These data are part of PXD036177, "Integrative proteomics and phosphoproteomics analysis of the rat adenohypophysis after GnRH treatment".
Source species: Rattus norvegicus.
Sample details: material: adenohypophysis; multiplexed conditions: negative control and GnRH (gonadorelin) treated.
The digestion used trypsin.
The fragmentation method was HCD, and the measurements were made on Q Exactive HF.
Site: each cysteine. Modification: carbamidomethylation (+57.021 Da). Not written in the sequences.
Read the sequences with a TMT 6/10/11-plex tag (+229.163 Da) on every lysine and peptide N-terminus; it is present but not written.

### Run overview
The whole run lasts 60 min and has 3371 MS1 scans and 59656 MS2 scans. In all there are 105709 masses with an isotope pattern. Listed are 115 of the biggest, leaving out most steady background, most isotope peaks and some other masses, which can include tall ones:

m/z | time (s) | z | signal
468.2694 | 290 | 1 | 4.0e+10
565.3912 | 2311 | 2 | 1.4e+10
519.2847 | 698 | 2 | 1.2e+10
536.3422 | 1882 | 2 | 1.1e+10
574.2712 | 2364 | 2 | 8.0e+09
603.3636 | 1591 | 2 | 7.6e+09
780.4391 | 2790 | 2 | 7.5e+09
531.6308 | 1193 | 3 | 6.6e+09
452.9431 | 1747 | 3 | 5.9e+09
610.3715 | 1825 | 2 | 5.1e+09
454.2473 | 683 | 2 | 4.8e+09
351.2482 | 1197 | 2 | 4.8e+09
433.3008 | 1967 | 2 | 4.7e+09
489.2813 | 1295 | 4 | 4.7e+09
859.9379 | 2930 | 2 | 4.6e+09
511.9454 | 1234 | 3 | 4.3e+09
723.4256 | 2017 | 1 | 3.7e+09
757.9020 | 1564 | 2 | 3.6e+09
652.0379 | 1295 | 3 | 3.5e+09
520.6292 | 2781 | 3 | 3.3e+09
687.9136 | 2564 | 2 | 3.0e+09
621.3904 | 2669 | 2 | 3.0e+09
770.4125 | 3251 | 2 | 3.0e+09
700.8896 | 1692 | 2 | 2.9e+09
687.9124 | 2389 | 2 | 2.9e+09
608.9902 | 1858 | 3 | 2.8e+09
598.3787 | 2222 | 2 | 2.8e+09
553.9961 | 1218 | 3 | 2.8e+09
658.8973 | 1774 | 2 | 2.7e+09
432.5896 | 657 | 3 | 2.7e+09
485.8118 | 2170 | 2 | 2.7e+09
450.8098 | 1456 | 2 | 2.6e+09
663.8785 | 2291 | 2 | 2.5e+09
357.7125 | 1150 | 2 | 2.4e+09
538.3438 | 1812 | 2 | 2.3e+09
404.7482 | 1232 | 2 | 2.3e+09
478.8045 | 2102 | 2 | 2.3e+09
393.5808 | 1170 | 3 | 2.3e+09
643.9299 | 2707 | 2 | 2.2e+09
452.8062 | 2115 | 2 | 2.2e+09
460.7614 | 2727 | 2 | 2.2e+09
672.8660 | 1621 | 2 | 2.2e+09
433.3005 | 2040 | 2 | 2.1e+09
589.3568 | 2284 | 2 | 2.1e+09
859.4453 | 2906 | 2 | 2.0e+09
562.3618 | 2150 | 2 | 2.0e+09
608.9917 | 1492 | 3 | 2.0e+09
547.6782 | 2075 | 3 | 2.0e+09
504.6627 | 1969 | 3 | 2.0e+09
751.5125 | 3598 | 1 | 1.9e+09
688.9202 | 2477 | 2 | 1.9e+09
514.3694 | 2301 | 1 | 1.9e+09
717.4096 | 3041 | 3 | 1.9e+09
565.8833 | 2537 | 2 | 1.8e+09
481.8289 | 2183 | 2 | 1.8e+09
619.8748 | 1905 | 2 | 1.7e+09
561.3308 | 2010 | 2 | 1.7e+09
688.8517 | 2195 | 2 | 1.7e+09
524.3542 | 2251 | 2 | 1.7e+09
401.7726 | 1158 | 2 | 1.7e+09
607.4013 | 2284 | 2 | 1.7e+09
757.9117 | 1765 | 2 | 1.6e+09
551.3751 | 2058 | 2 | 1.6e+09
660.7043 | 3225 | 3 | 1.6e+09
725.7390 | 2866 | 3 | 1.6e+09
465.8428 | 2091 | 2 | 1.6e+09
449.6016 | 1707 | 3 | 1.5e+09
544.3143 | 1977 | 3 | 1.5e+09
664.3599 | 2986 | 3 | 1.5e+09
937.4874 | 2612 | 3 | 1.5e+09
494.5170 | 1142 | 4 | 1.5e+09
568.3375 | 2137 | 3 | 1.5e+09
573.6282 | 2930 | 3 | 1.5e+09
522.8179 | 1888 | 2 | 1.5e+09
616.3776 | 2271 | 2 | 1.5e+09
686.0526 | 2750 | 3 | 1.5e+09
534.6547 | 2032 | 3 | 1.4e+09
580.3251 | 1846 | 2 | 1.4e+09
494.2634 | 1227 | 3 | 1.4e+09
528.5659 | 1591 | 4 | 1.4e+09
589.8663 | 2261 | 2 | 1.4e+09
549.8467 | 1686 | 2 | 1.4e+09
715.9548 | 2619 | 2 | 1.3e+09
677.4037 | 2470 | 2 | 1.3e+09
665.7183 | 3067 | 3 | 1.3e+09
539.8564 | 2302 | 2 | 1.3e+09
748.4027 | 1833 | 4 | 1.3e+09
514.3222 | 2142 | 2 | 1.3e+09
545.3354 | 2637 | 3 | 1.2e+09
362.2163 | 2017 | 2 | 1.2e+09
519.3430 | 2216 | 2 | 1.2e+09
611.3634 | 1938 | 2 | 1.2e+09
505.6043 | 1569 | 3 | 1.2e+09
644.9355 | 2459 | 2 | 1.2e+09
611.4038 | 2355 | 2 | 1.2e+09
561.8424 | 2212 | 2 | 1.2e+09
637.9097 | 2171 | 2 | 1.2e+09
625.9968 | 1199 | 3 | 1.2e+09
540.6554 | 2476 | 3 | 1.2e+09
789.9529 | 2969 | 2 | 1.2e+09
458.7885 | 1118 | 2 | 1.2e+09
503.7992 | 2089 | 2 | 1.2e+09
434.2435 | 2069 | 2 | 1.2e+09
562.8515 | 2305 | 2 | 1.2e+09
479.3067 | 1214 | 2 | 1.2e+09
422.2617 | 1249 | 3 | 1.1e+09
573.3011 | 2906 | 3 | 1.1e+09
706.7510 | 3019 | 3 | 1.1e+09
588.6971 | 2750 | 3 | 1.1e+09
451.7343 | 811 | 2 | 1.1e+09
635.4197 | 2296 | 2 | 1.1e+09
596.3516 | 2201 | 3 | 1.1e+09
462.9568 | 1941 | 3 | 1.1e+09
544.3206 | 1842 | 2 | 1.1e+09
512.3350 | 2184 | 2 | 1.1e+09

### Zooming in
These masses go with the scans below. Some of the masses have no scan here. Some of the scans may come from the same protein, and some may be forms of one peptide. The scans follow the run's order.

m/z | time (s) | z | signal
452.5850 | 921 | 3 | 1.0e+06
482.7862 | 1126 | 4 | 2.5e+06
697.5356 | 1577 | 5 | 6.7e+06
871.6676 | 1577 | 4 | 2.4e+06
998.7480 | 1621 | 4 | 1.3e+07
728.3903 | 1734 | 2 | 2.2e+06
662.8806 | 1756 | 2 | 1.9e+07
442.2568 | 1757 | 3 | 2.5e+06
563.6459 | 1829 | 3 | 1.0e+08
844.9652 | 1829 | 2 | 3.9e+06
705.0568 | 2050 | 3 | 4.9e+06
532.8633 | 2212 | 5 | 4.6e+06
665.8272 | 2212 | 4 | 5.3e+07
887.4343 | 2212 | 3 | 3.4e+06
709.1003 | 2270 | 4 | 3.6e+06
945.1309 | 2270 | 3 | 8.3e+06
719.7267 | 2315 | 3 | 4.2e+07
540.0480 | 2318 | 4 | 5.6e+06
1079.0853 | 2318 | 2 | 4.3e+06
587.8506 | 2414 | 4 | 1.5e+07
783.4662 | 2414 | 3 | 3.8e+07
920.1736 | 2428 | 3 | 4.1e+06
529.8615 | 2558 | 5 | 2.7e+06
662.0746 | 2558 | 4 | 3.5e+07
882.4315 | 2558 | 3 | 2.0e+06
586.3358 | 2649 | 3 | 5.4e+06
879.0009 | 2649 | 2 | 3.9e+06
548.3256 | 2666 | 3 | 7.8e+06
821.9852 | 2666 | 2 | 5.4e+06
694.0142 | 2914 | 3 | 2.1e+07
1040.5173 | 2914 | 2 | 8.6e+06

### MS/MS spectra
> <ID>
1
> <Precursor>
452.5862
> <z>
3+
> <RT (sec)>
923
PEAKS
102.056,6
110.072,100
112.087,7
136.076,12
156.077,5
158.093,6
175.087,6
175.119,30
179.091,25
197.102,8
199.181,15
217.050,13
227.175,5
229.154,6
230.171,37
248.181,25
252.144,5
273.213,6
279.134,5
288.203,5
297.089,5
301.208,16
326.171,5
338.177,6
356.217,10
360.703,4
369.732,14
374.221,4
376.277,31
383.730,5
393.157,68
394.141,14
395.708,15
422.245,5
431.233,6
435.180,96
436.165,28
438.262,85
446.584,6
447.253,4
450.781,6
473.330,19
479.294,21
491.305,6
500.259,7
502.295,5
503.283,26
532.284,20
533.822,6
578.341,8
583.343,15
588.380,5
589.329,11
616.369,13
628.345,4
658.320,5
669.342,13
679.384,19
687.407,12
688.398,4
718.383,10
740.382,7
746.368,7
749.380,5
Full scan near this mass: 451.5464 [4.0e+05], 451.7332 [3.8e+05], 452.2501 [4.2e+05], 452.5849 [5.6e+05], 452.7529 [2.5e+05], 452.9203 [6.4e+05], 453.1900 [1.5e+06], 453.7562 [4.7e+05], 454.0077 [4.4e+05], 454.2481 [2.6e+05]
Peak assignments:
ion	m/z
immonium H	110.072
immonium R-NH3	112.087
y1-NH3+	158.093
y1+	175.119
intact tag	230.171
a1+	273.213
b1+	301.208
y5-H2O++	326.171
y3+	431.233
precursor-H2O+++	446.584
b2+	503.283
y4+	532.284
a3+	588.380
b3+	616.369
y5+	669.342
b4+	687.407
y6+	740.382
Sequences that fit: {"AW(ox)IAHTQQR": "highly likely, 90%"}

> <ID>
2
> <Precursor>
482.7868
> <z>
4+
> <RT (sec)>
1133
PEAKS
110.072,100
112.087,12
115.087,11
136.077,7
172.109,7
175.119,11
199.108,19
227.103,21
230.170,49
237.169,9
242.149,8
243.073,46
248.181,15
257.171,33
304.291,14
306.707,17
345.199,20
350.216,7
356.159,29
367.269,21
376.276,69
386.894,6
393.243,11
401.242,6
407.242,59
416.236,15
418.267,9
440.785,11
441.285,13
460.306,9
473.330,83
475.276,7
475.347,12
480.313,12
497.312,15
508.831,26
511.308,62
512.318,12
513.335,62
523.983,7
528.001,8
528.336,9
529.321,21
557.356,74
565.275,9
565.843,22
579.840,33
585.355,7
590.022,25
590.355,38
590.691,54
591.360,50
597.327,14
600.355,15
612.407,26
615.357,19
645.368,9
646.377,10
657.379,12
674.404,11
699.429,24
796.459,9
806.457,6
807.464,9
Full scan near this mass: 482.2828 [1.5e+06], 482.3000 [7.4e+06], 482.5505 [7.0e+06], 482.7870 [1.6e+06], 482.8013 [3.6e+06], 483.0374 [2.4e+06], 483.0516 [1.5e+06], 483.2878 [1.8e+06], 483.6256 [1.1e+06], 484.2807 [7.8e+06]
Peak assignments:
ion	m/z
immonium H	110.072
immonium Y	136.077
intact tag	230.170
y2++	237.169
y4++	350.216
y1+	376.276
b6+++	386.894
y2+	473.330
b5++	511.308
b6++	579.840
b7++	615.357
y4+	699.429
Sequences that fit: {"SKPSYHAPEPK": "almost certain, 99%"}

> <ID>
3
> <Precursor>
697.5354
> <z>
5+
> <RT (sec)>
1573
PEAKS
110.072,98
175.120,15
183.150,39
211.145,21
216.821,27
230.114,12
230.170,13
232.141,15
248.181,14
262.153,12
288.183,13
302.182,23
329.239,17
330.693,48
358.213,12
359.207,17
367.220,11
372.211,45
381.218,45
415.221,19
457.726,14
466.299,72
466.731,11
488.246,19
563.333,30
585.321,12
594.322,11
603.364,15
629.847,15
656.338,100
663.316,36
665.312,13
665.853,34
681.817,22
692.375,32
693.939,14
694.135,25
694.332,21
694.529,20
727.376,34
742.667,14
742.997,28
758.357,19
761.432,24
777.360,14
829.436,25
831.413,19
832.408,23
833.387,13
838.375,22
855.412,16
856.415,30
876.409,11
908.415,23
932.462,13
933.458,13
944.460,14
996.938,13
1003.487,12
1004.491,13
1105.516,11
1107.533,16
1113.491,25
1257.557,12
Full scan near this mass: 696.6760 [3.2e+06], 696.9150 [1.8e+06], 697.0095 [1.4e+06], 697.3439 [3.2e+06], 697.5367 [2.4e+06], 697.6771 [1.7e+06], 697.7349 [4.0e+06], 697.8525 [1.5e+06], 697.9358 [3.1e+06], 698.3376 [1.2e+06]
Peak assignments:
ion	m/z
immonium H	110.072
y1+	175.120
int(PL-CO)	183.150
int(PL)	211.145
intact tag	230.170
y2+	232.141
b3++	302.182
b1+	329.239
b4++	330.693
b5-H2O++	372.211
b5++	381.218
y7++	415.221
b2+	466.299
y5+	563.333
b9-H2O++	585.321
b9++	594.322
b3+	603.364
b10++	629.847
b17+++	663.316
y6+	692.375
precursor-H2O^5	693.939
precursor-NH3^5	694.135
precursor-NH3^5 13C	694.332
precursor-NH3^5 13C2	694.529
y19+++	742.667
y19+++ 13C	742.997
b5+	761.432
y13++	777.360
y7+	829.436
y22+++	838.375
y24+++	908.415
y8+	944.460
y9+	1107.533
y19++	1113.491
Sequences that fit: {"VHHGTPLSEAPHDDAHGNFQYDHEAFLGR": "almost certain, 99%"}
Likely also present: LCCPATATQEAPAPESR (3+), giving y2+ 262.153, y4+ 488.246, y6+ 656.338, y7+ 727.376, b5+ 831.413, y8+ 856.415, b6+ 932.462, b7+ 1003.487

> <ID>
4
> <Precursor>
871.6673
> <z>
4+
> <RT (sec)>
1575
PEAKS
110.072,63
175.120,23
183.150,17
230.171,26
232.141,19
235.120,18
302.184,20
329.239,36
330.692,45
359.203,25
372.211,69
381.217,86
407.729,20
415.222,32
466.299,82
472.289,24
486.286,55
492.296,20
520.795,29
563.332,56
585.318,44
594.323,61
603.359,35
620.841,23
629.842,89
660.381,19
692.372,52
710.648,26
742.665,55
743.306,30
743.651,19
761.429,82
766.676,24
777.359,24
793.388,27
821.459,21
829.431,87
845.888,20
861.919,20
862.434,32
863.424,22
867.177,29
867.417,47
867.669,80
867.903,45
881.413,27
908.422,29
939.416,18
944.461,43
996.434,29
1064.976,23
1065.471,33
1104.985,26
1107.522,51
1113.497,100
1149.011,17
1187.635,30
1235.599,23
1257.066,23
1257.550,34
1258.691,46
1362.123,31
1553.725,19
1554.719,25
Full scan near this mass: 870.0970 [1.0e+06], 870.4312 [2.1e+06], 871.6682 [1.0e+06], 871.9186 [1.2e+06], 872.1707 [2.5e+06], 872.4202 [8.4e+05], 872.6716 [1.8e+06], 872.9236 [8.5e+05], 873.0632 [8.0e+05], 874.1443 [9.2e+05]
Same neutral mass as scan 3, at another charge and at about the same time. The peaks in common include that scan's y7+, y7++, y8+, y9+, y13++, y19++, y19+++ and y24+++.
Peak assignments:
ion	m/z
immonium H	110.072
y1+	175.120
intact tag	230.171
y2+	232.141
int(PH)	235.120
b3++	302.184
b1+	329.239
b4++	330.692
b5-H2O++	372.211
b5++	381.217
y7++	415.222
b2+	466.299
b7++	486.286
y4+	492.296
b8-H2O++	520.795
y5+	563.332
b9-H2O++	585.318
b9++	594.323
b3+	603.359
b10-H2O++	620.841
b10++	629.842
b4+	660.381
y6+	692.372
y19+++	742.665
b5+	761.429
y13++	777.359
y7+	829.431
y14++	845.888
b14++	861.919
precursor-H2O++++	867.177
precursor-NH3++++	867.417
precursor-NH3++++ 13C	867.669
y15++	881.413
y24+++	908.422
y8+	944.461
y17++	996.434
y18++	1064.976
y18++ 13C	1065.471
y19-NH3++	1104.985
y9+	1107.522
y19++	1113.497
y20++	1149.011
b9+	1187.635
y10+	1235.599
y22++	1257.066
b10+	1258.691
y24++	1362.123
y13+	1553.725
y13+ 13C	1554.719
Sequences that fit: {"VHHGTPLSEAPHDDAHGNFQYDHEAFLGR": "almost certain, 99%"}

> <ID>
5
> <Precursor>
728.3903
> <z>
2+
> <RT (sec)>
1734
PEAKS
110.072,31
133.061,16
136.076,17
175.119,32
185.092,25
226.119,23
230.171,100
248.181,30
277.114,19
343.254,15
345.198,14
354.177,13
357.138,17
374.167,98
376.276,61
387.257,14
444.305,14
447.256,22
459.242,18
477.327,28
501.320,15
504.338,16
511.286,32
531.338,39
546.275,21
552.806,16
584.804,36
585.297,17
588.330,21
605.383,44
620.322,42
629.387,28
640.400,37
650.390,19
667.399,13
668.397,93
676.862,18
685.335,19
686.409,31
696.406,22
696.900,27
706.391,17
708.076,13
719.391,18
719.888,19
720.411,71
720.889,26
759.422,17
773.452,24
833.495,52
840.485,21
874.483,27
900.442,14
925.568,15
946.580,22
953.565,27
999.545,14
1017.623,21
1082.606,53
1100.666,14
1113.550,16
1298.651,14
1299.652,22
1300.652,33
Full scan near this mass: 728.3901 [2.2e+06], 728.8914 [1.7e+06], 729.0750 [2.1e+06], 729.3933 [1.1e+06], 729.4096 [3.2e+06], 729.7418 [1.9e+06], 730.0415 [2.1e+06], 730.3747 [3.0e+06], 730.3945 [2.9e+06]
Peak assignments:
ion	m/z
y1+	133.061
intact tag	230.171
y3+	277.114
int(AQGP)	354.177
y4-NH3+	357.138
y4+	374.167
b3+	501.320
b4+	629.387
b5-H2O+	668.397
b5+	686.409
precursor-H2O++	719.391
precursor-H2O++ 13C	719.888
b7+	840.485
a8+	925.568
b8+	953.565
b9+	1082.606
Sequences that fit: {"VTAQGPGLEPSGN": "almost certain, 99%"}

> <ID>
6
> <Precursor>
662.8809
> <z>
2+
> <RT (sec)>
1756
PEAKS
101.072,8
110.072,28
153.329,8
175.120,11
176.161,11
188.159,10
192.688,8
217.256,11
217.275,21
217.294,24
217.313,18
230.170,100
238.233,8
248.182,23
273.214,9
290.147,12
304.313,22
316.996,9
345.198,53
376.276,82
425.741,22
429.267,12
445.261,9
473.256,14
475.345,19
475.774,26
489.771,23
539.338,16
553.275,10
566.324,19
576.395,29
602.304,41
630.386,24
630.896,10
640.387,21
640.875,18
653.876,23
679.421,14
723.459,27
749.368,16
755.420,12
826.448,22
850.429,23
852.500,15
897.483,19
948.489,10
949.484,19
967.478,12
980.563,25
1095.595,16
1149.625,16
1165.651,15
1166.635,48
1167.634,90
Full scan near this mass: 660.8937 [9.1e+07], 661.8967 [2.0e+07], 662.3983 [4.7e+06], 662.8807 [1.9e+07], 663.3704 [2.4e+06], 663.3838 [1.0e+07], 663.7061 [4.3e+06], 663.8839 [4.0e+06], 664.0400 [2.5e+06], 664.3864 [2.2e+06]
Peak assignments:
ion	m/z
immonium Q	101.072
intact tag	230.170
b1+	345.198
y1+	376.276
a2+	445.261
b2+	473.256
y2+	475.345
y3+	576.395
b3+	602.304
precursor-H2O++	653.876
y4+	723.459
b4+	749.368
y5+	852.500
b6+	949.484
y6+	980.563
Sequences that fit: {"DQEFTVK": "almost certain, 99%"}

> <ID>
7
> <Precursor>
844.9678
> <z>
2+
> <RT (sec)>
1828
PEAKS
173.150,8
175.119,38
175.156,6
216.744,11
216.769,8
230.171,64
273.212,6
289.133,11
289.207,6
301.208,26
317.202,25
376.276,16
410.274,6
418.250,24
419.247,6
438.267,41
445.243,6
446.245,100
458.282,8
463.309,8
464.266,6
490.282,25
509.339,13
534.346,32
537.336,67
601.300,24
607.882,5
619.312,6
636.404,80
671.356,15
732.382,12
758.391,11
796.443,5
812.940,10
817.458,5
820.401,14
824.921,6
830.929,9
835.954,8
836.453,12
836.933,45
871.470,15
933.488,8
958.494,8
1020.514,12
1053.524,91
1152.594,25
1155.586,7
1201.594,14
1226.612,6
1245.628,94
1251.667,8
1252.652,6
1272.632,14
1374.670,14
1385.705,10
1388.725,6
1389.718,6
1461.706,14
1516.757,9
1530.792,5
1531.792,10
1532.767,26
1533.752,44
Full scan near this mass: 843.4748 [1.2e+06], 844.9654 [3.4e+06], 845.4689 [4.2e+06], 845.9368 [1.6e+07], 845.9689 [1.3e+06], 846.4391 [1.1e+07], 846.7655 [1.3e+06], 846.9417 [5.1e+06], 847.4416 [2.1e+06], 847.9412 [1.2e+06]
Peak assignments:
ion	m/z
intact tag	230.171
a1+	273.212
b1+	301.208
y1+	376.276
a2+	410.274
b2+	438.267
y2+	463.309
a3+	509.339
y3+	534.346
b3+	537.336
b4+	636.404
y5+	796.443
precursor-H2O++	835.954
precursor-NH3++	836.453
y7+	1053.524
y8+	1152.594
b8+	1155.586
b9+	1226.612
y9+	1251.667
y10+	1388.725
y10+ 13C	1389.718
Sequences that fit: {"AHVVPCFDASK": "almost certain, 99%"}
Likely also present: SEPQSLSNEALMR (2+), giving y1+ 175.119, y3+ 419.247, b2+ 446.245, y4+ 490.282, b4+ 671.356, b5+ 758.391, y7+ 820.401, b6+ 871.470, y8+ 933.488, y9+ 1020.514, b9+ 1201.594, y11+ 1245.628, b10+ 1272.632, y12+ 1374.670, b11+ 1385.705, b12+ 1516.757

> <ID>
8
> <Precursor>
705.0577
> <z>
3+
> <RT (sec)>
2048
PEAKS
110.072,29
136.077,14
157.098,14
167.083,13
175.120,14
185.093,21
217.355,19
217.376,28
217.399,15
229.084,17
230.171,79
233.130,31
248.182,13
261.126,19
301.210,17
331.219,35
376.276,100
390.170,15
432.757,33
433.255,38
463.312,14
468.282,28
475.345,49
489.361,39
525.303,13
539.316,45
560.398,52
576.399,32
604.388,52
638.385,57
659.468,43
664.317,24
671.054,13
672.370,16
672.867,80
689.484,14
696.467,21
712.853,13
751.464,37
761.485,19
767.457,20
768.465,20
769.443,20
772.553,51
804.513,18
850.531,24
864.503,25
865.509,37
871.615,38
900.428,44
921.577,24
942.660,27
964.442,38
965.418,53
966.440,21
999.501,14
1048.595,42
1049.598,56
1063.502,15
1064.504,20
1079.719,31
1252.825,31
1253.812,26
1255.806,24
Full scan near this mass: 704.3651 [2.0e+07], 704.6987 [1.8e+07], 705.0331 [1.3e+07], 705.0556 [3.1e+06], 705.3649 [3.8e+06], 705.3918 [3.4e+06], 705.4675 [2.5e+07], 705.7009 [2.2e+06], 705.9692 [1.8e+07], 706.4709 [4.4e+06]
Peak assignments:
ion	m/z
immonium H	110.072
intact tag	230.171
b1+	301.210
y1+	376.276
y2+	489.361
y3+	576.399
y10++	672.867
y4+	689.484
b12++	712.853
b6+	769.443
y5+	804.513
Sequences that fit: {"APSVANVGSHCDLSLK": "highly likely, 90%"}
Likely also present: THAVLVALK (2+), giving b2+ 468.282, b3+ 539.316, b4+ 638.385, y4+ 659.468, y5+ 772.553, b7+ 921.577, y7+ 942.660, y8+ 1079.719

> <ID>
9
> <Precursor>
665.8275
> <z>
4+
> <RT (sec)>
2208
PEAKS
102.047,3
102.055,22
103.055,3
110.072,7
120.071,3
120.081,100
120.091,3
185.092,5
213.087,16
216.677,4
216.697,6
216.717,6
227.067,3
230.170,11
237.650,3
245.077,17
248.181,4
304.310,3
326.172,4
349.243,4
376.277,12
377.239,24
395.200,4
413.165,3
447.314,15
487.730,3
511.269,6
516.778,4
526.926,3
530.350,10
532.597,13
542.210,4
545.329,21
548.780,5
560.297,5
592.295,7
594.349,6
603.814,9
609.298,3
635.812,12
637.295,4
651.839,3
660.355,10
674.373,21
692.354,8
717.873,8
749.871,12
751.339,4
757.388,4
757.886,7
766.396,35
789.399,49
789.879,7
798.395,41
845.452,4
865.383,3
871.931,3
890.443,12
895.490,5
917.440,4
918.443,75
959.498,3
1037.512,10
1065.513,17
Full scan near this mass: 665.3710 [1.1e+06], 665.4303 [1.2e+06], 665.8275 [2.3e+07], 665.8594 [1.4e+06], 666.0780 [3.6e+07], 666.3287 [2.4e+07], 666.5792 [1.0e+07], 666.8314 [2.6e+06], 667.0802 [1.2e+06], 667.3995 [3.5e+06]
Peak assignments:
ion	m/z
immonium E	102.055
immonium H	110.072
immonium F	120.081
int(PD-CO)	185.092
int(PD)	213.087
int(ED-H2O)	227.067
intact tag	230.170
int(ED)	245.077
int(PDL)	326.172
a1+	349.243
y1+	376.277
b1+	377.239
y8+++	395.200
int(PAED)	413.165
y2+	447.314
y7-CH4SO++	516.778
y3-CH4SO+	530.350
y12+++	532.597
int(PAEDE)	542.210
b3+	545.329
y7++	548.780
y8-CH4SO++	560.297
y8++	592.295
y3+	594.349
y9-CH4SO++	603.814
y9++	635.812
int(PDLSSH)	637.295
y10-CH4SO++	660.355
b4+	674.373
y10++	692.354
y11-CH4SO++	717.873
y11++	749.871
y12-CH4SO++	766.396
b5+	789.399
y12-NH3++	789.879
y12++	798.395
y5+	845.452
y13++	871.931
a6+	890.443
y6-CH4SO+	895.490
b6+	918.443
y6+	959.498
a7+	1037.512
b7+	1065.513
Sequences that fit: {"FPAEDEFPDLSSHNNHM(ox)AK": "almost certain, 99%"}

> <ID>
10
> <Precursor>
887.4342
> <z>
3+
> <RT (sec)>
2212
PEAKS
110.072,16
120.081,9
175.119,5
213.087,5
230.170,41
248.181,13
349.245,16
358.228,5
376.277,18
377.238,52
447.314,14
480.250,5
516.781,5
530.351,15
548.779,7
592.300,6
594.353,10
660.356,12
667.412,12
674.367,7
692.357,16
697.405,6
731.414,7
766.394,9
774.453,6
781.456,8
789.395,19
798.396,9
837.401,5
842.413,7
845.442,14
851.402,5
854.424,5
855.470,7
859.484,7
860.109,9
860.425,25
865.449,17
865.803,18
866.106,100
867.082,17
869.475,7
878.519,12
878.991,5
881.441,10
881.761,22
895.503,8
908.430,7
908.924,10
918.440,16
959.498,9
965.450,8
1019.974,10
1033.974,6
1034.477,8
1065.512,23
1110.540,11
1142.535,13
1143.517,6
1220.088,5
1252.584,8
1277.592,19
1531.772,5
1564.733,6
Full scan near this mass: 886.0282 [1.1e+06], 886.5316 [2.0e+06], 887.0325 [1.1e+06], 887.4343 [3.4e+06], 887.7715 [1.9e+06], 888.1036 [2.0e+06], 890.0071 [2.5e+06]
The same neutral mass as scan 9, at another charge and at about the same time. The peaks in common include scan 9's y2+, y3+, y5+, y6+, y7++, y8++, y10++ and y12++.
Peak assignments:
ion	m/z
immonium H	110.072
immonium F	120.081
int(PD)	213.087
intact tag	230.170
a1+	349.245
y1+	376.277
b1+	377.238
y2+	447.314
y6++	480.250
y7-CH4SO++	516.781
y3-CH4SO+	530.351
y7++	548.779
y8++	592.300
y3+	594.353
y10-CH4SO++	660.356
y4-CH4SO+	667.412
b4+	674.367
y10++	692.357
y4+	731.414
y12-CH4SO++	766.394
y5-CH4SO+	781.456
b5+	789.395
y12++	798.396
b13-H2O++	842.413
y5+	845.442
b13++	851.402
precursor-CH4SO+++	866.106
precursor-H2O+++	881.441
precursor-NH3+++	881.761
y6-CH4SO+	895.503
b14++	908.430
b14++ 13C	908.924
b6+	918.440
y6+	959.498
b15++	965.450
b16++	1033.974
b16++ 13C	1034.477
b7+	1065.512
y18-CH4SO++	1110.540
y18++	1142.535
b9+	1277.592
b12+	1564.733
Sequences that fit: {"FPAEDEFPDLSSHNNHM(ox)AK": "almost certain, 99%"}

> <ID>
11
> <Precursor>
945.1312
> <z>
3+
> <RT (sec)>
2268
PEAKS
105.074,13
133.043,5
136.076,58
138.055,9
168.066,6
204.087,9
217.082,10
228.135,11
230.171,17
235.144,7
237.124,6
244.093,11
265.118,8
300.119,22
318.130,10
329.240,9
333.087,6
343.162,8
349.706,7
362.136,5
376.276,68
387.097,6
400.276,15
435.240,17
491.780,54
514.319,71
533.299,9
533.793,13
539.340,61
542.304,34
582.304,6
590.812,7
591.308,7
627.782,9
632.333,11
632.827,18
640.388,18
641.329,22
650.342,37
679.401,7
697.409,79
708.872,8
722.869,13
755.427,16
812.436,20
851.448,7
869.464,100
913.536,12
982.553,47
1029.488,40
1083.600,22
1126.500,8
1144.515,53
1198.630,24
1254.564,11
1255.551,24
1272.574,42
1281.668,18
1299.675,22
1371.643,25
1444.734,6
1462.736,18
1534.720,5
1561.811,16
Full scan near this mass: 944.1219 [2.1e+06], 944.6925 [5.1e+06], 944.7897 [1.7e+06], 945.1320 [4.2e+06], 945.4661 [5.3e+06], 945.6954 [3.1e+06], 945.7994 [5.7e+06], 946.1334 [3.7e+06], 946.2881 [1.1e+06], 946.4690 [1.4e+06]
Peak assignments:
ion	m/z
immonium C(cam)	133.043
immonium Y	136.076
int(TD)	217.082
int(NL)	228.135
intact tag	230.171
int(TY-CO)	237.124
int(QD)	244.093
int(TY)	265.118
int(TDT-H2O)	300.119
int(TDT)	318.130
b1+	329.240
int(DCG)	333.087
int(VQD)	343.162
y1+	376.276
b2+	400.276
b3+	514.319
y2+	539.340
y9-H2O++	627.782
y3+	640.388
y4-H2O+	679.401
y4+	697.409
b6+	755.427
y5+	812.436
b7+	869.464
b8+	982.553
y7+	1029.488
b9+	1083.600
y8-H2O+	1126.500
y8+	1144.515
b10+	1198.630
y9-H2O+	1254.564
y9-NH3+	1255.551
y9+	1272.574
b11-H2O+	1281.668
b11+	1299.675
y10+	1371.643
b12-H2O+	1444.734
b12+	1462.736
y11+	1534.720
b13+	1561.811
Sequences that fit: {"VANPSGNLTDTYVQDCGDGTYK": "almost certain, 98%"}

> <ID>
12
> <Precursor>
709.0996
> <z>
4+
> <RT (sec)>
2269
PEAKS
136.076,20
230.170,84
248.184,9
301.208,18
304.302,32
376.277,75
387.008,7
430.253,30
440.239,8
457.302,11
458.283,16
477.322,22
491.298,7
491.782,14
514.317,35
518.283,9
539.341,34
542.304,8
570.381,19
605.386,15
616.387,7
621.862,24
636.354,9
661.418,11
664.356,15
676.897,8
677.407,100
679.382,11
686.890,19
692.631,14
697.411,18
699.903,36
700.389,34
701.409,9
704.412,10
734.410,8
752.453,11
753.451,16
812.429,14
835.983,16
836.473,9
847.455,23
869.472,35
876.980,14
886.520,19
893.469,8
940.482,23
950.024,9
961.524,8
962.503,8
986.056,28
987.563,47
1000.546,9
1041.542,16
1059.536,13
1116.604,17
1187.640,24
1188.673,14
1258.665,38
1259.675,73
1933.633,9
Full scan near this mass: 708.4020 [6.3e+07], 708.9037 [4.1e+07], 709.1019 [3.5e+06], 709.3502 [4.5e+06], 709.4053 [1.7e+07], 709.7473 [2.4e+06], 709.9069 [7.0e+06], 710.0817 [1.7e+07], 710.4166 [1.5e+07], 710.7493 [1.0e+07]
The same neutral mass as scan 11, in a different charge state and at about the same time. The peaks in common include scan 11's b3+, b7+, y1+, y2+ and y4+.
Peak assignments:
ion	m/z
immonium Y	136.076
intact tag	230.170
y1+	376.277
b3+	514.317
y2+	539.341
y4+	697.411
b7+	869.472
Sequences that fit: {"VANPSGNLTDTYVQDCGDGTYK": "highly likely, 90%"}

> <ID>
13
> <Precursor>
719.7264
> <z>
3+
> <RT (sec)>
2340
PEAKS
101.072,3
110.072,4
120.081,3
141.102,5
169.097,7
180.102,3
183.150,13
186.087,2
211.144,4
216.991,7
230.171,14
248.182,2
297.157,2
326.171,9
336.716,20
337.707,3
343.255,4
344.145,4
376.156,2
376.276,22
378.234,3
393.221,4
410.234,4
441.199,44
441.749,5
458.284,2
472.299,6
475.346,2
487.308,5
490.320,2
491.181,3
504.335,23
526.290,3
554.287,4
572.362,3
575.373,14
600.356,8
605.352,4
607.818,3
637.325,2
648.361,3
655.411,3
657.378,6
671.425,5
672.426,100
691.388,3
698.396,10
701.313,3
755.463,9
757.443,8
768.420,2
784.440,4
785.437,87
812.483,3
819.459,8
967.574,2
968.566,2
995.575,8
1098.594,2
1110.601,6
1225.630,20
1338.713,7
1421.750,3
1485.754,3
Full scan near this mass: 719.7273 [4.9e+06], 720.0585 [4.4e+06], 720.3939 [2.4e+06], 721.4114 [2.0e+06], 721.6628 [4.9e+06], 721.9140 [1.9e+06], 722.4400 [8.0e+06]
Peak assignments:
ion	m/z
immonium Q	101.072
int(PA-CO)	141.102
int(PA)	169.097
int(PI-CO)	183.150
int(QG)	186.087
int(PI)	211.144
intact tag	230.171
int(PAQ)	297.157
int(PID)	326.171
y4++	336.716
b1+	343.255
int(IDD)	344.145
int(DLM(ox))	376.156
y1+	376.276
y5-CH4SO++	378.234
y5++	410.234
int(PIDD)	441.199
b2+	472.299
y2-NH3+	487.308
int(DDLM(ox))	491.181
y2+	504.335
int(PIDDL)	554.287
a3+	572.362
y3+	575.373
b3+	600.356
b4+	657.378
y4+	672.426
precursor-CH4SO+++	698.396
y5-CH4SO+	755.463
a5+	757.443
b5+	785.437
y5+	819.459
a7+	967.574
b7+	995.575
y8-CH4SO+	1098.594
b8+	1110.601
b9+	1225.630
b10+	1338.713
b11-CH4SO+	1421.750
b11+	1485.754
Sequences that fit: {"LEQGQPIDDLM(ox)PAQK": "almost certain, 99%"}

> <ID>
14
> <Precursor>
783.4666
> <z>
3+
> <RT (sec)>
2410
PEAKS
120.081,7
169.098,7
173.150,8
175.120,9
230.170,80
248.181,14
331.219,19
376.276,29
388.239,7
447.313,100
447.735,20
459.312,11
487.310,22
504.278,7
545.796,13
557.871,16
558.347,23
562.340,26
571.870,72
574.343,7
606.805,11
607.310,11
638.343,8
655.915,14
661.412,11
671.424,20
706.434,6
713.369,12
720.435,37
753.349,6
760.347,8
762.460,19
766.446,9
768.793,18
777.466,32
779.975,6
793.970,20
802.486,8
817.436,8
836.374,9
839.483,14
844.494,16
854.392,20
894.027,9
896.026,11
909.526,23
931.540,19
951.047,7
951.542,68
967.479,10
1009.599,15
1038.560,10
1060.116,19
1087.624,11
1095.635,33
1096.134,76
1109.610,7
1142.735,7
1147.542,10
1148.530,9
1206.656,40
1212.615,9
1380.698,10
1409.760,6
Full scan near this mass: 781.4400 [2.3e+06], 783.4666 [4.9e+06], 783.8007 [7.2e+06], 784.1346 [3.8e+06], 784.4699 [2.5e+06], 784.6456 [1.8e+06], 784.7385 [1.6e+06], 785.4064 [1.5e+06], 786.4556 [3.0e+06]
Peak assignments:
ion	m/z
immonium F	120.081
int(PA)	169.098
intact tag	230.170
b1+	331.219
y1+	376.276
b2+	388.239
y2+	447.313
a3+	459.312
b3+	487.310
b4+	558.347
y3+	562.340
b7++	571.870
b9++	655.915
y4+	661.412
b5+	671.424
b10++	720.435
y5+	762.460
precursor-H2O+++	777.466
b11++	793.970
y11++	839.483
b12++	844.494
b13++	894.027
y12++	896.026
y6+	909.526
y13++	931.540
b14++	951.542
y15++	1009.599
y7+	1038.560
y8+	1109.610
b7+	1142.735
y9+	1206.656
Sequences that fit: {"TGVAINKPAEFTVDAK": "almost certain, 99%"}

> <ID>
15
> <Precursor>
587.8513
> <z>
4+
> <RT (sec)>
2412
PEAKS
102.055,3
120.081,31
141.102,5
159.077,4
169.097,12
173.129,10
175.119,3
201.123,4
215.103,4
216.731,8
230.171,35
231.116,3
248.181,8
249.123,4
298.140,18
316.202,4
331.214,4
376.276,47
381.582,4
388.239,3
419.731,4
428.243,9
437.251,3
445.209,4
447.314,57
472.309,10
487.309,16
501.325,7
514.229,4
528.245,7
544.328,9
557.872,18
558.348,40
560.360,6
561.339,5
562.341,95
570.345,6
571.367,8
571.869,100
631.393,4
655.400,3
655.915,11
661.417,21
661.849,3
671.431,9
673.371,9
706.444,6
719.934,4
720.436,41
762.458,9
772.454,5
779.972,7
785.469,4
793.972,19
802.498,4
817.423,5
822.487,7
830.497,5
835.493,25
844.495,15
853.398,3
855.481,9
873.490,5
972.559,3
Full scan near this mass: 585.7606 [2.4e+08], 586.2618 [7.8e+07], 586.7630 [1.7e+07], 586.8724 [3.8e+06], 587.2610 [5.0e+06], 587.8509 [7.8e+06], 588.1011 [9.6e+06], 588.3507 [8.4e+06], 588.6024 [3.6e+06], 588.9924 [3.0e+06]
The same neutral mass as scan 14, at another charge and at about the same time. Recurring here: scan 14's b9++, b10++, b11++, b12++, y1+, y2+, y3+ and y5+.
Peak assignments:
ion	m/z
immonium E	102.055
immonium F	120.081
int(PA-CO)	141.102
int(PA)	169.097
int(TV-CO)	173.129
int(TV)	201.123
int(VD)	215.103
intact tag	230.171
int(FT)	249.123
int(PAE)	298.140
y1+	376.276
b2+	388.239
int(PAEF)	445.209
y2+	447.314
int(NK)	472.309
b3+	487.309
y3-H2O+	544.328
b4+	558.348
y3+	562.341
b7++	571.869
int(KPAE)	655.400
b9++	655.915
b5+	671.431
b10++	720.436
y5+	762.458
b6+	785.469
b11++	793.972
b12-H2O++	835.493
b12++	844.495
y14-NH3++	972.559
Sequences that fit: {"TGVAINKPAEFTVDAK": "almost certain, 99%"}

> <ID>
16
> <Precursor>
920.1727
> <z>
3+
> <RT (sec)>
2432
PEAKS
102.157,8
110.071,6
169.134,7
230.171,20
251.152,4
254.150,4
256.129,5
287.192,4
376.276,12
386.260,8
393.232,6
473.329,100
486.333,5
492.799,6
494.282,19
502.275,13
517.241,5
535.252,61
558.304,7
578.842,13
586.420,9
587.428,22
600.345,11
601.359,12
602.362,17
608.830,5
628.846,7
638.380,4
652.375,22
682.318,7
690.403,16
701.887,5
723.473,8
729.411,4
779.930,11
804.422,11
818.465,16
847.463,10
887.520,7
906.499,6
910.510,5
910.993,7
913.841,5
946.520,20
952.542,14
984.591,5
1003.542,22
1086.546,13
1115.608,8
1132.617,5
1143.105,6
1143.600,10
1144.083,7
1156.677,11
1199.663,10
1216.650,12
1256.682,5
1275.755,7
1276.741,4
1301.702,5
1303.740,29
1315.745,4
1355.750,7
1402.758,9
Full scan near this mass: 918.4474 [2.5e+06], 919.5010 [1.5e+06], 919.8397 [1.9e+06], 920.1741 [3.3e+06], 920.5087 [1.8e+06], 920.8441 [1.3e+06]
Peak assignments:
ion	m/z
immonium H	110.071
intact tag	230.171
int(HI)	251.152
int(GPV)	254.150
y1+	376.276
b1+	393.232
y2+	473.329
b2+	494.282
y8++	558.304
y3+	586.420
y3+ 13C	587.428
y9++	608.830
b4+	690.403
y11++	701.887
y4+	723.473
y13++	779.930
b5+	818.465
y16++	906.499
precursor-H2O+++	913.841
b6+	946.520
y7+	952.542
b7+	1003.542
b19++	1086.546
y8+	1115.608
y20++	1132.617
b20++	1143.105
b20++ 13C	1143.600
b9+	1199.663
y9+	1216.650
b10+	1256.682
b11+	1355.750
y11+	1402.758
Sequences that fit: {"YTPVQQGPVGVSVTYGGDHIPK selected as M+1": "almost certain, 99%"}

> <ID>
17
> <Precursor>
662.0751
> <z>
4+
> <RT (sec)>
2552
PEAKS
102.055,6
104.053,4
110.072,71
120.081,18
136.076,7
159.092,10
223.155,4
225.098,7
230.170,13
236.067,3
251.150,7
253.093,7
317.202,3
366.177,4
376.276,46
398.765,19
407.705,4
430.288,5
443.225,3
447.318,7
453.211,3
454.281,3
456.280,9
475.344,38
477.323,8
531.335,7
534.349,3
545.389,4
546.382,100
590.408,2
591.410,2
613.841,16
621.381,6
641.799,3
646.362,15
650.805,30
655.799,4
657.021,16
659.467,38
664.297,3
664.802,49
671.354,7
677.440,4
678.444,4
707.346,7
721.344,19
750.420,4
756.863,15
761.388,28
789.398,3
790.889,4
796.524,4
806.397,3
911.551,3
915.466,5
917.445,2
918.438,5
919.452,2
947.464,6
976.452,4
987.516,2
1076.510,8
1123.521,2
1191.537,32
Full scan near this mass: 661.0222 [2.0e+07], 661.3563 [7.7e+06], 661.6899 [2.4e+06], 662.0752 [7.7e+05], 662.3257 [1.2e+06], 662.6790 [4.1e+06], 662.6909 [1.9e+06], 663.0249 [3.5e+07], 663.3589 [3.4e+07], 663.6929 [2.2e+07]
Peak assignments:
ion	m/z
immonium E	102.055
immonium M	104.053
immonium H	110.072
immonium F	120.081
intact tag	230.170
y1+	376.276
y2-NH3+	430.288
y2+	447.318
b2-H2O+	456.280
b5+	789.398
y12++	790.889
b6+	918.438
Sequences that fit: {"FPAEDEFPDLSSHN(deam)NHMAK": "less likely, 25%", "FPAEDEFPDLSSHNN(deam)HMAK": "less likely, 15%"}
Too few site-determining ions to place the modification firmly.

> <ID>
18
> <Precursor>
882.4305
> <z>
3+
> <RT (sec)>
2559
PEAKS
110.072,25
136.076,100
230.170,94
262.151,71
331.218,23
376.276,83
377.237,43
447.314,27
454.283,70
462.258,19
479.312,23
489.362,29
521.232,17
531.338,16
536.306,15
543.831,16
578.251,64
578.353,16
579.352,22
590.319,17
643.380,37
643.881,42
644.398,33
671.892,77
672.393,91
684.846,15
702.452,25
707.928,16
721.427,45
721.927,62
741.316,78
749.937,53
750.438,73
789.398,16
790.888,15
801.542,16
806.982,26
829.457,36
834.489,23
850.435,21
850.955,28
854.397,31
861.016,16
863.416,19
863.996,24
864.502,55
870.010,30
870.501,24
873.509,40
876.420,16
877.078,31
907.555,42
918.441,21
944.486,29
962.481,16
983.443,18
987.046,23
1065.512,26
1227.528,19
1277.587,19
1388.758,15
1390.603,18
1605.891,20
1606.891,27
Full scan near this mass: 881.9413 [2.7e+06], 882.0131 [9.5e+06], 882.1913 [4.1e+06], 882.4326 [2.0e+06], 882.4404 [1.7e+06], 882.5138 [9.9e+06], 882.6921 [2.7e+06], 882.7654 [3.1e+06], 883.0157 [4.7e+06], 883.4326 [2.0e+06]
Against scan 10, the neutral mass is about 15.01 Da lighter. Shared peaks include that scan's b1+, b5+, b6+, b7+, b9+, y1+ and y2+. Shifted by that mass, divided by the ion's charge: scan 10's y6+ to 944.486, y10++ to 684.846, y12++ to 790.888.
Peak assignments:
ion	m/z
immonium H	110.072
intact tag	230.170
y1+	376.276
b1+	377.237
y2+	447.314
y3+	578.353
y10++	684.846
b5+	789.398
y12++	790.888
y5+	829.457
precursor-H2O+++	876.420
b6+	918.441
y6+	944.486
b7+	1065.512
b9+	1277.587
Sequences that fit: {"FPAEDEFPDLSSHN(deam)NHMAK": "almost certain, 98%"}

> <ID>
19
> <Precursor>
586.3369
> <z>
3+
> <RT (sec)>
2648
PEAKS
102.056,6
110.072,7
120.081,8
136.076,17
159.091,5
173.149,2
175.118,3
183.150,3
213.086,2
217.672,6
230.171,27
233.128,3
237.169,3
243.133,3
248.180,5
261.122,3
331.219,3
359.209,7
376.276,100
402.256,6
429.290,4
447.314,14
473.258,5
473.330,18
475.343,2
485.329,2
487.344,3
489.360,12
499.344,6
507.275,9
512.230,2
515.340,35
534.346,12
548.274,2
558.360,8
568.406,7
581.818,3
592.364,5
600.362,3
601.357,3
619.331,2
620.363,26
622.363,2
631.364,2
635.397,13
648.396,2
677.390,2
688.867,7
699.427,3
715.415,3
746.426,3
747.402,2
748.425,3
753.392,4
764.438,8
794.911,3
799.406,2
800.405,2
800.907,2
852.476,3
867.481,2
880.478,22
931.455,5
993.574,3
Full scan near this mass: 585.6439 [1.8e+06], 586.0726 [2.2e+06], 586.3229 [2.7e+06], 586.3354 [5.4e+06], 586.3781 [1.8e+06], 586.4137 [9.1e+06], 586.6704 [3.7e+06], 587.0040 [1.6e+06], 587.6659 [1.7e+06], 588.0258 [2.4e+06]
Peak assignments:
ion	m/z
immonium E	102.056
immonium Y	136.076
intact tag	230.171
int(PY-CO)	233.128
int(IE)	243.133
int(PY)	261.122
y1+	376.276
y2+	447.314
b2+	507.275
y3+	534.346
a3+	592.364
b3+	620.363
y4+	635.397
y5-H2O+	746.426
y5+	764.438
b5+	880.478
Sequences that fit: {"YNIPYIETSAK": "almost certain, 99%"}

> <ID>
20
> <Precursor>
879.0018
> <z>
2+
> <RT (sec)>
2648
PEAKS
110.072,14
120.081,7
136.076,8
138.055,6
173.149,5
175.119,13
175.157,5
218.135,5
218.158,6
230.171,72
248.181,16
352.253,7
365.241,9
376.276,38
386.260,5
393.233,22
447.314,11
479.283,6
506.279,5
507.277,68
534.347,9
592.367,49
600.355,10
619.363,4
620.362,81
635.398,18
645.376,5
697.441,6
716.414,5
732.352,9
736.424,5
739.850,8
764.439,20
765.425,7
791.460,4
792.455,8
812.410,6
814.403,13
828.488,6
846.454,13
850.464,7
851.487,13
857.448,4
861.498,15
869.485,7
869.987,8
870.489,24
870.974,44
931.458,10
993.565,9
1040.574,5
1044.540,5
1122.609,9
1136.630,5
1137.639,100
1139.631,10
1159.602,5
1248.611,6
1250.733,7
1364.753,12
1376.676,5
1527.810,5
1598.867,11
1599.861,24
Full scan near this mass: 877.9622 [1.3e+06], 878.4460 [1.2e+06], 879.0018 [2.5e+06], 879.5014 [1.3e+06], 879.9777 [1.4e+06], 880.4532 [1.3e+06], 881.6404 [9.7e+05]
Same neutral mass as scan 19, in a different charge state and at about the same time. The peaks in common include scan 19's b2+, b3+, y1+, y2+, y3+, y4+ and y5+.
Peak assignments:
ion	m/z
immonium Y	136.076
intact tag	230.171
a1+	365.241
y1+	376.276
b1+	393.233
y2+	447.314
a2+	479.283
b2+	507.277
y3+	534.347
a3+	592.367
b3+	620.362
y4+	635.398
y5+	764.439
precursor-H2O++	869.987
precursor-NH3++	870.489
b6+	993.565
y7+	1040.574
b7+	1122.609
y8+	1137.639
y9+	1250.733
y10+	1364.753
Sequences that fit: {"YNIPYIETSAK": "almost certain, 99%"}

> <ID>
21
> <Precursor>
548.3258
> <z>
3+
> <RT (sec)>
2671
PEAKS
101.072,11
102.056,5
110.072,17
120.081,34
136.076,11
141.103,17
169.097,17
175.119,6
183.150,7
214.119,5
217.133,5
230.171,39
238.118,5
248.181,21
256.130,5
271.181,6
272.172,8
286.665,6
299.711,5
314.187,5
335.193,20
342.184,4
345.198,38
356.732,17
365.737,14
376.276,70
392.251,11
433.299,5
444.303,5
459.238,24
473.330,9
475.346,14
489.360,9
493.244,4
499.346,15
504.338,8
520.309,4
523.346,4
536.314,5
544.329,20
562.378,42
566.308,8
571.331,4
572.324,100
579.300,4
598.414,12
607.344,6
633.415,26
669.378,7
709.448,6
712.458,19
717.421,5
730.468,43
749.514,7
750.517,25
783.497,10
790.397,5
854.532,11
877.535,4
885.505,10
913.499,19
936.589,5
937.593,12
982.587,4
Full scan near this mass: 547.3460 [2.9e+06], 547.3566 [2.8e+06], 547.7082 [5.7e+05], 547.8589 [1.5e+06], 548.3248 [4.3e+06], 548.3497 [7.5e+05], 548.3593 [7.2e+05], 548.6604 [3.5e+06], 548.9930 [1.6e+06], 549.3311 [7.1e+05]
Peak assignments:
ion	m/z
immonium F	120.081
int(PA-CO)	141.103
int(PA)	169.097
intact tag	230.171
int(PAS-H2O)	238.118
int(PAS)	256.130
int(PPF)	342.184
b1+	345.198
y5-H2O++	356.732
y5++	365.737
y1+	376.276
b2+	459.238
y2+	475.346
a3+	544.329
y3+	562.378
b3+	572.324
y4+	633.415
b4+	669.378
y5-H2O+	712.458
y5+	730.468
y6+	877.535
a6+	885.505
b6+	913.499
Sequences that fit: {"DNLPPFPASVK": "almost certain, 99%"}

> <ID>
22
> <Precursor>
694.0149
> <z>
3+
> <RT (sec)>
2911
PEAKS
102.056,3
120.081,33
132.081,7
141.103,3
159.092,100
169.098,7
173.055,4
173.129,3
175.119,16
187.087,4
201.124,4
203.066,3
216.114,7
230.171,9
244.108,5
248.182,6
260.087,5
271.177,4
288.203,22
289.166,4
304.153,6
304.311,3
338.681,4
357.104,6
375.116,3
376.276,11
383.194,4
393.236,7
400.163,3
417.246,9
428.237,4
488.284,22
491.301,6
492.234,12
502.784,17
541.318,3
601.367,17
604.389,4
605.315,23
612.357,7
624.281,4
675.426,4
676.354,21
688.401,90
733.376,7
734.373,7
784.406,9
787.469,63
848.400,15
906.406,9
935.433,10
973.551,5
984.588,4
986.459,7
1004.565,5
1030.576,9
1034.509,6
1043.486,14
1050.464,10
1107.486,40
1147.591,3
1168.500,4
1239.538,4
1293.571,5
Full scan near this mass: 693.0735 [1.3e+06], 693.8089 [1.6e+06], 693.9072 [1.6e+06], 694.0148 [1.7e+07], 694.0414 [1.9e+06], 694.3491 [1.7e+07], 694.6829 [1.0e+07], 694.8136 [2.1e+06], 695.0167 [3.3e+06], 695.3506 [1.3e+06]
Peak assignments:
ion	m/z
immonium E	102.056
immonium W	159.092
int(GD)	173.055
int(SL-CO)	173.129
y1+	175.119
int(SL)	201.124
int(DS)	203.066
int(GW-CO)	216.114
intact tag	230.171
int(GW)	244.108
int(GDS)	260.087
y2-NH3+	271.177
y2+	288.203
int(GDSD)	375.116
y3+	417.246
b2-CH4SO+	428.237
y4+	488.284
b2+	492.234
b3-CH4SO+	541.318
y5+	601.367
b3+	605.315
b4-CH4SO+	612.357
b4+	676.354
y6+	688.401
b5+	733.376
b6-CH4SO+	784.406
y7+	787.469
b6+	848.400
b7+	935.433
y8+	973.551
b8-CH4SO+	986.459
y9+	1030.576
b9-CH4SO+	1043.486
b8+	1050.464
b9+	1107.486
b10+	1293.571
Sequences that fit: {"M(ox)DLAGDSDGWVSLAELR": "almost certain, 99%"}

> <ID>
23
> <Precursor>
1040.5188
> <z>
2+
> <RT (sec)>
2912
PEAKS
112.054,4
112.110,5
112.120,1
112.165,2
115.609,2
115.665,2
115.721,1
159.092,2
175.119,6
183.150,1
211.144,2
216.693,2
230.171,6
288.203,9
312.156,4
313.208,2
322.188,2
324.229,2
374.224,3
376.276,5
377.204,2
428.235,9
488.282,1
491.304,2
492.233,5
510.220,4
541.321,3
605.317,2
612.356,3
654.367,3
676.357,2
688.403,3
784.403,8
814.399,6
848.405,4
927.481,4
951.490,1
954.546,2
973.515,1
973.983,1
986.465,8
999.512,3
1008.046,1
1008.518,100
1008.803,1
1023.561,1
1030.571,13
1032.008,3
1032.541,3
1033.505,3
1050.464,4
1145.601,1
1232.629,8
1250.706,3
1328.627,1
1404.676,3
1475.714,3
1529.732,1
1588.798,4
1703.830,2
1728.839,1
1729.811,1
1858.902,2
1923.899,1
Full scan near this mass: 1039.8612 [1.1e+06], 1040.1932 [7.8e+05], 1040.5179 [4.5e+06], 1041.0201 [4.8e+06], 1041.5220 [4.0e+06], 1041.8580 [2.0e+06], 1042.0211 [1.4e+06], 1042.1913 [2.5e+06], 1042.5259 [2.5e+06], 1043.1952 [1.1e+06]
Same neutral mass as scan 22, in a different charge state and at about the same time. Recurring here: that scan's b4+, b6+, b8+, y1+, y2+, y4+, y6+ and y9+.
Peak assignments:
ion	m/z
immonium W	159.092
y1+	175.119
intact tag	230.171
y2+	288.203
b1+	377.204
b2-CH4SO+	428.235
y4+	488.282
b2+	492.233
b3-CH4SO+	541.321
b3+	605.317
b4-CH4SO+	612.356
b4+	676.357
y6+	688.403
b6-CH4SO+	784.403
b6+	848.405
b8-CH4SO+	986.465
precursor-CH4SO++	1008.518
y9+	1030.571
precursor-NH3++	1032.008
b8+	1050.464
y10+	1145.601
y11+	1232.629
b11-CH4SO+	1328.627
y13+	1404.676
y14+	1475.714
y15+	1588.798
y16+	1703.830
b15-CH4SO+	1728.839
Sequences that fit: {"M(ox)DLAGDSDGWVSLAELR": "almost certain, 99%"}

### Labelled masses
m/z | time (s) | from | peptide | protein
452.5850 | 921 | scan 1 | AW(ox)IAHTQQR | Rcn3
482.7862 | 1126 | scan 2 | SKPSYHAPEPK | Map4k4
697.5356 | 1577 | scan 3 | VHHGTPLSEAPHDDAHGNFQYDHEAFLGR | Rcn3
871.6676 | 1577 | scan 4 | VHHGTPLSEAPHDDAHGNFQYDHEAFLGR | Rcn3
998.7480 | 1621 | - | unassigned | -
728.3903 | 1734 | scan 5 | VTAQGPGLEPSGN | Flna
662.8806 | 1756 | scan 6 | DQEFTVK | Flna
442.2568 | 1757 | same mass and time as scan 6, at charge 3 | DQEFTVK | Flna
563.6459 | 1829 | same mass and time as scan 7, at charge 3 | AHVVPCFDASK | Flna
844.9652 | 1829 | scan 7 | AHVVPCFDASK | Flna
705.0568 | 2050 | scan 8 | APSVANVGSHCDLSLK | Flna
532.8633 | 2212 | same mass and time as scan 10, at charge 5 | FPAEDEFPDLSSHNNHM(ox)AK | Ckb
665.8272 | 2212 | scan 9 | FPAEDEFPDLSSHNNHM(ox)AK | Ckb
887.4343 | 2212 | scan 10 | FPAEDEFPDLSSHNNHM(ox)AK | Ckb
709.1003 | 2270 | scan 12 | VANPSGNLTDTYVQDCGDGTYK | Flna
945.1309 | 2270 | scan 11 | VANPSGNLTDTYVQDCGDGTYK | Flna
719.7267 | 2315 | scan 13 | LEQGQPIDDLM(ox)PAQK | Ckb
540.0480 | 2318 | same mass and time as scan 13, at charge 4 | LEQGQPIDDLM(ox)PAQK | Ckb
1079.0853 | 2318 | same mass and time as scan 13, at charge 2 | LEQGQPIDDLM(ox)PAQK | Ckb
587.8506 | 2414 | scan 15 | TGVAINKPAEFTVDAK | Flna
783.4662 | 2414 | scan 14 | TGVAINKPAEFTVDAK | Flna
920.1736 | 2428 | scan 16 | YTPVQQGPVGVSVTYGGDHIPK selected as M+1 | Flna
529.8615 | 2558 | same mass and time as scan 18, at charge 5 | FPAEDEFPDLSSHN(deam)NHMAK | Ckb
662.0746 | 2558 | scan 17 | FPAEDEFPDLSSHN(deam)NHMAK (only a guess) | Ckb, if the peptide is right
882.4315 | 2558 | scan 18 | FPAEDEFPDLSSHN(deam)NHMAK | Ckb
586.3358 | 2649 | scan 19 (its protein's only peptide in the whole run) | YNIPYIETSAK | Mras (rests on one peptide)
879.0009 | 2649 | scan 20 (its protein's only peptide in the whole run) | YNIPYIETSAK | Mras (rests on one peptide)
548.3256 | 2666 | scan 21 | DNLPPFPASVK | Gphn
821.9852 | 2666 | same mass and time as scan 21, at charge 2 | DNLPPFPASVK | Gphn
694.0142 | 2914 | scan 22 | M(ox)DLAGDSDGWVSLAELR | Rcn3
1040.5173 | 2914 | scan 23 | M(ox)DLAGDSDGWVSLAELR | Rcn3

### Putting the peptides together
- Scans 1, 3, 4, 22 and 23: 3 peptides of Reticulocalbin-3 (Rcn3, I6L9G5). These scans cover residues 34-62 and 87-112 of its 328 residues.
- Scans 5, 6, 7, 8, 11, 12, 14, 15 and 16: 7 peptides of Filamin A (Flna, A0A8I5ZV49). These scans cover residues 384-396, 685-700, 937-958, 988-994, 1152-1162, 1297-1318 and 2150-2165 of its 2647 residues.
- Scans 9, 10, 13 and 18: 2 peptides of Creatine kinase B-type (Ckb, P07335). These scans cover residues 14-32 and 367-381 of its 381 residues. Scan 17 may belong here too.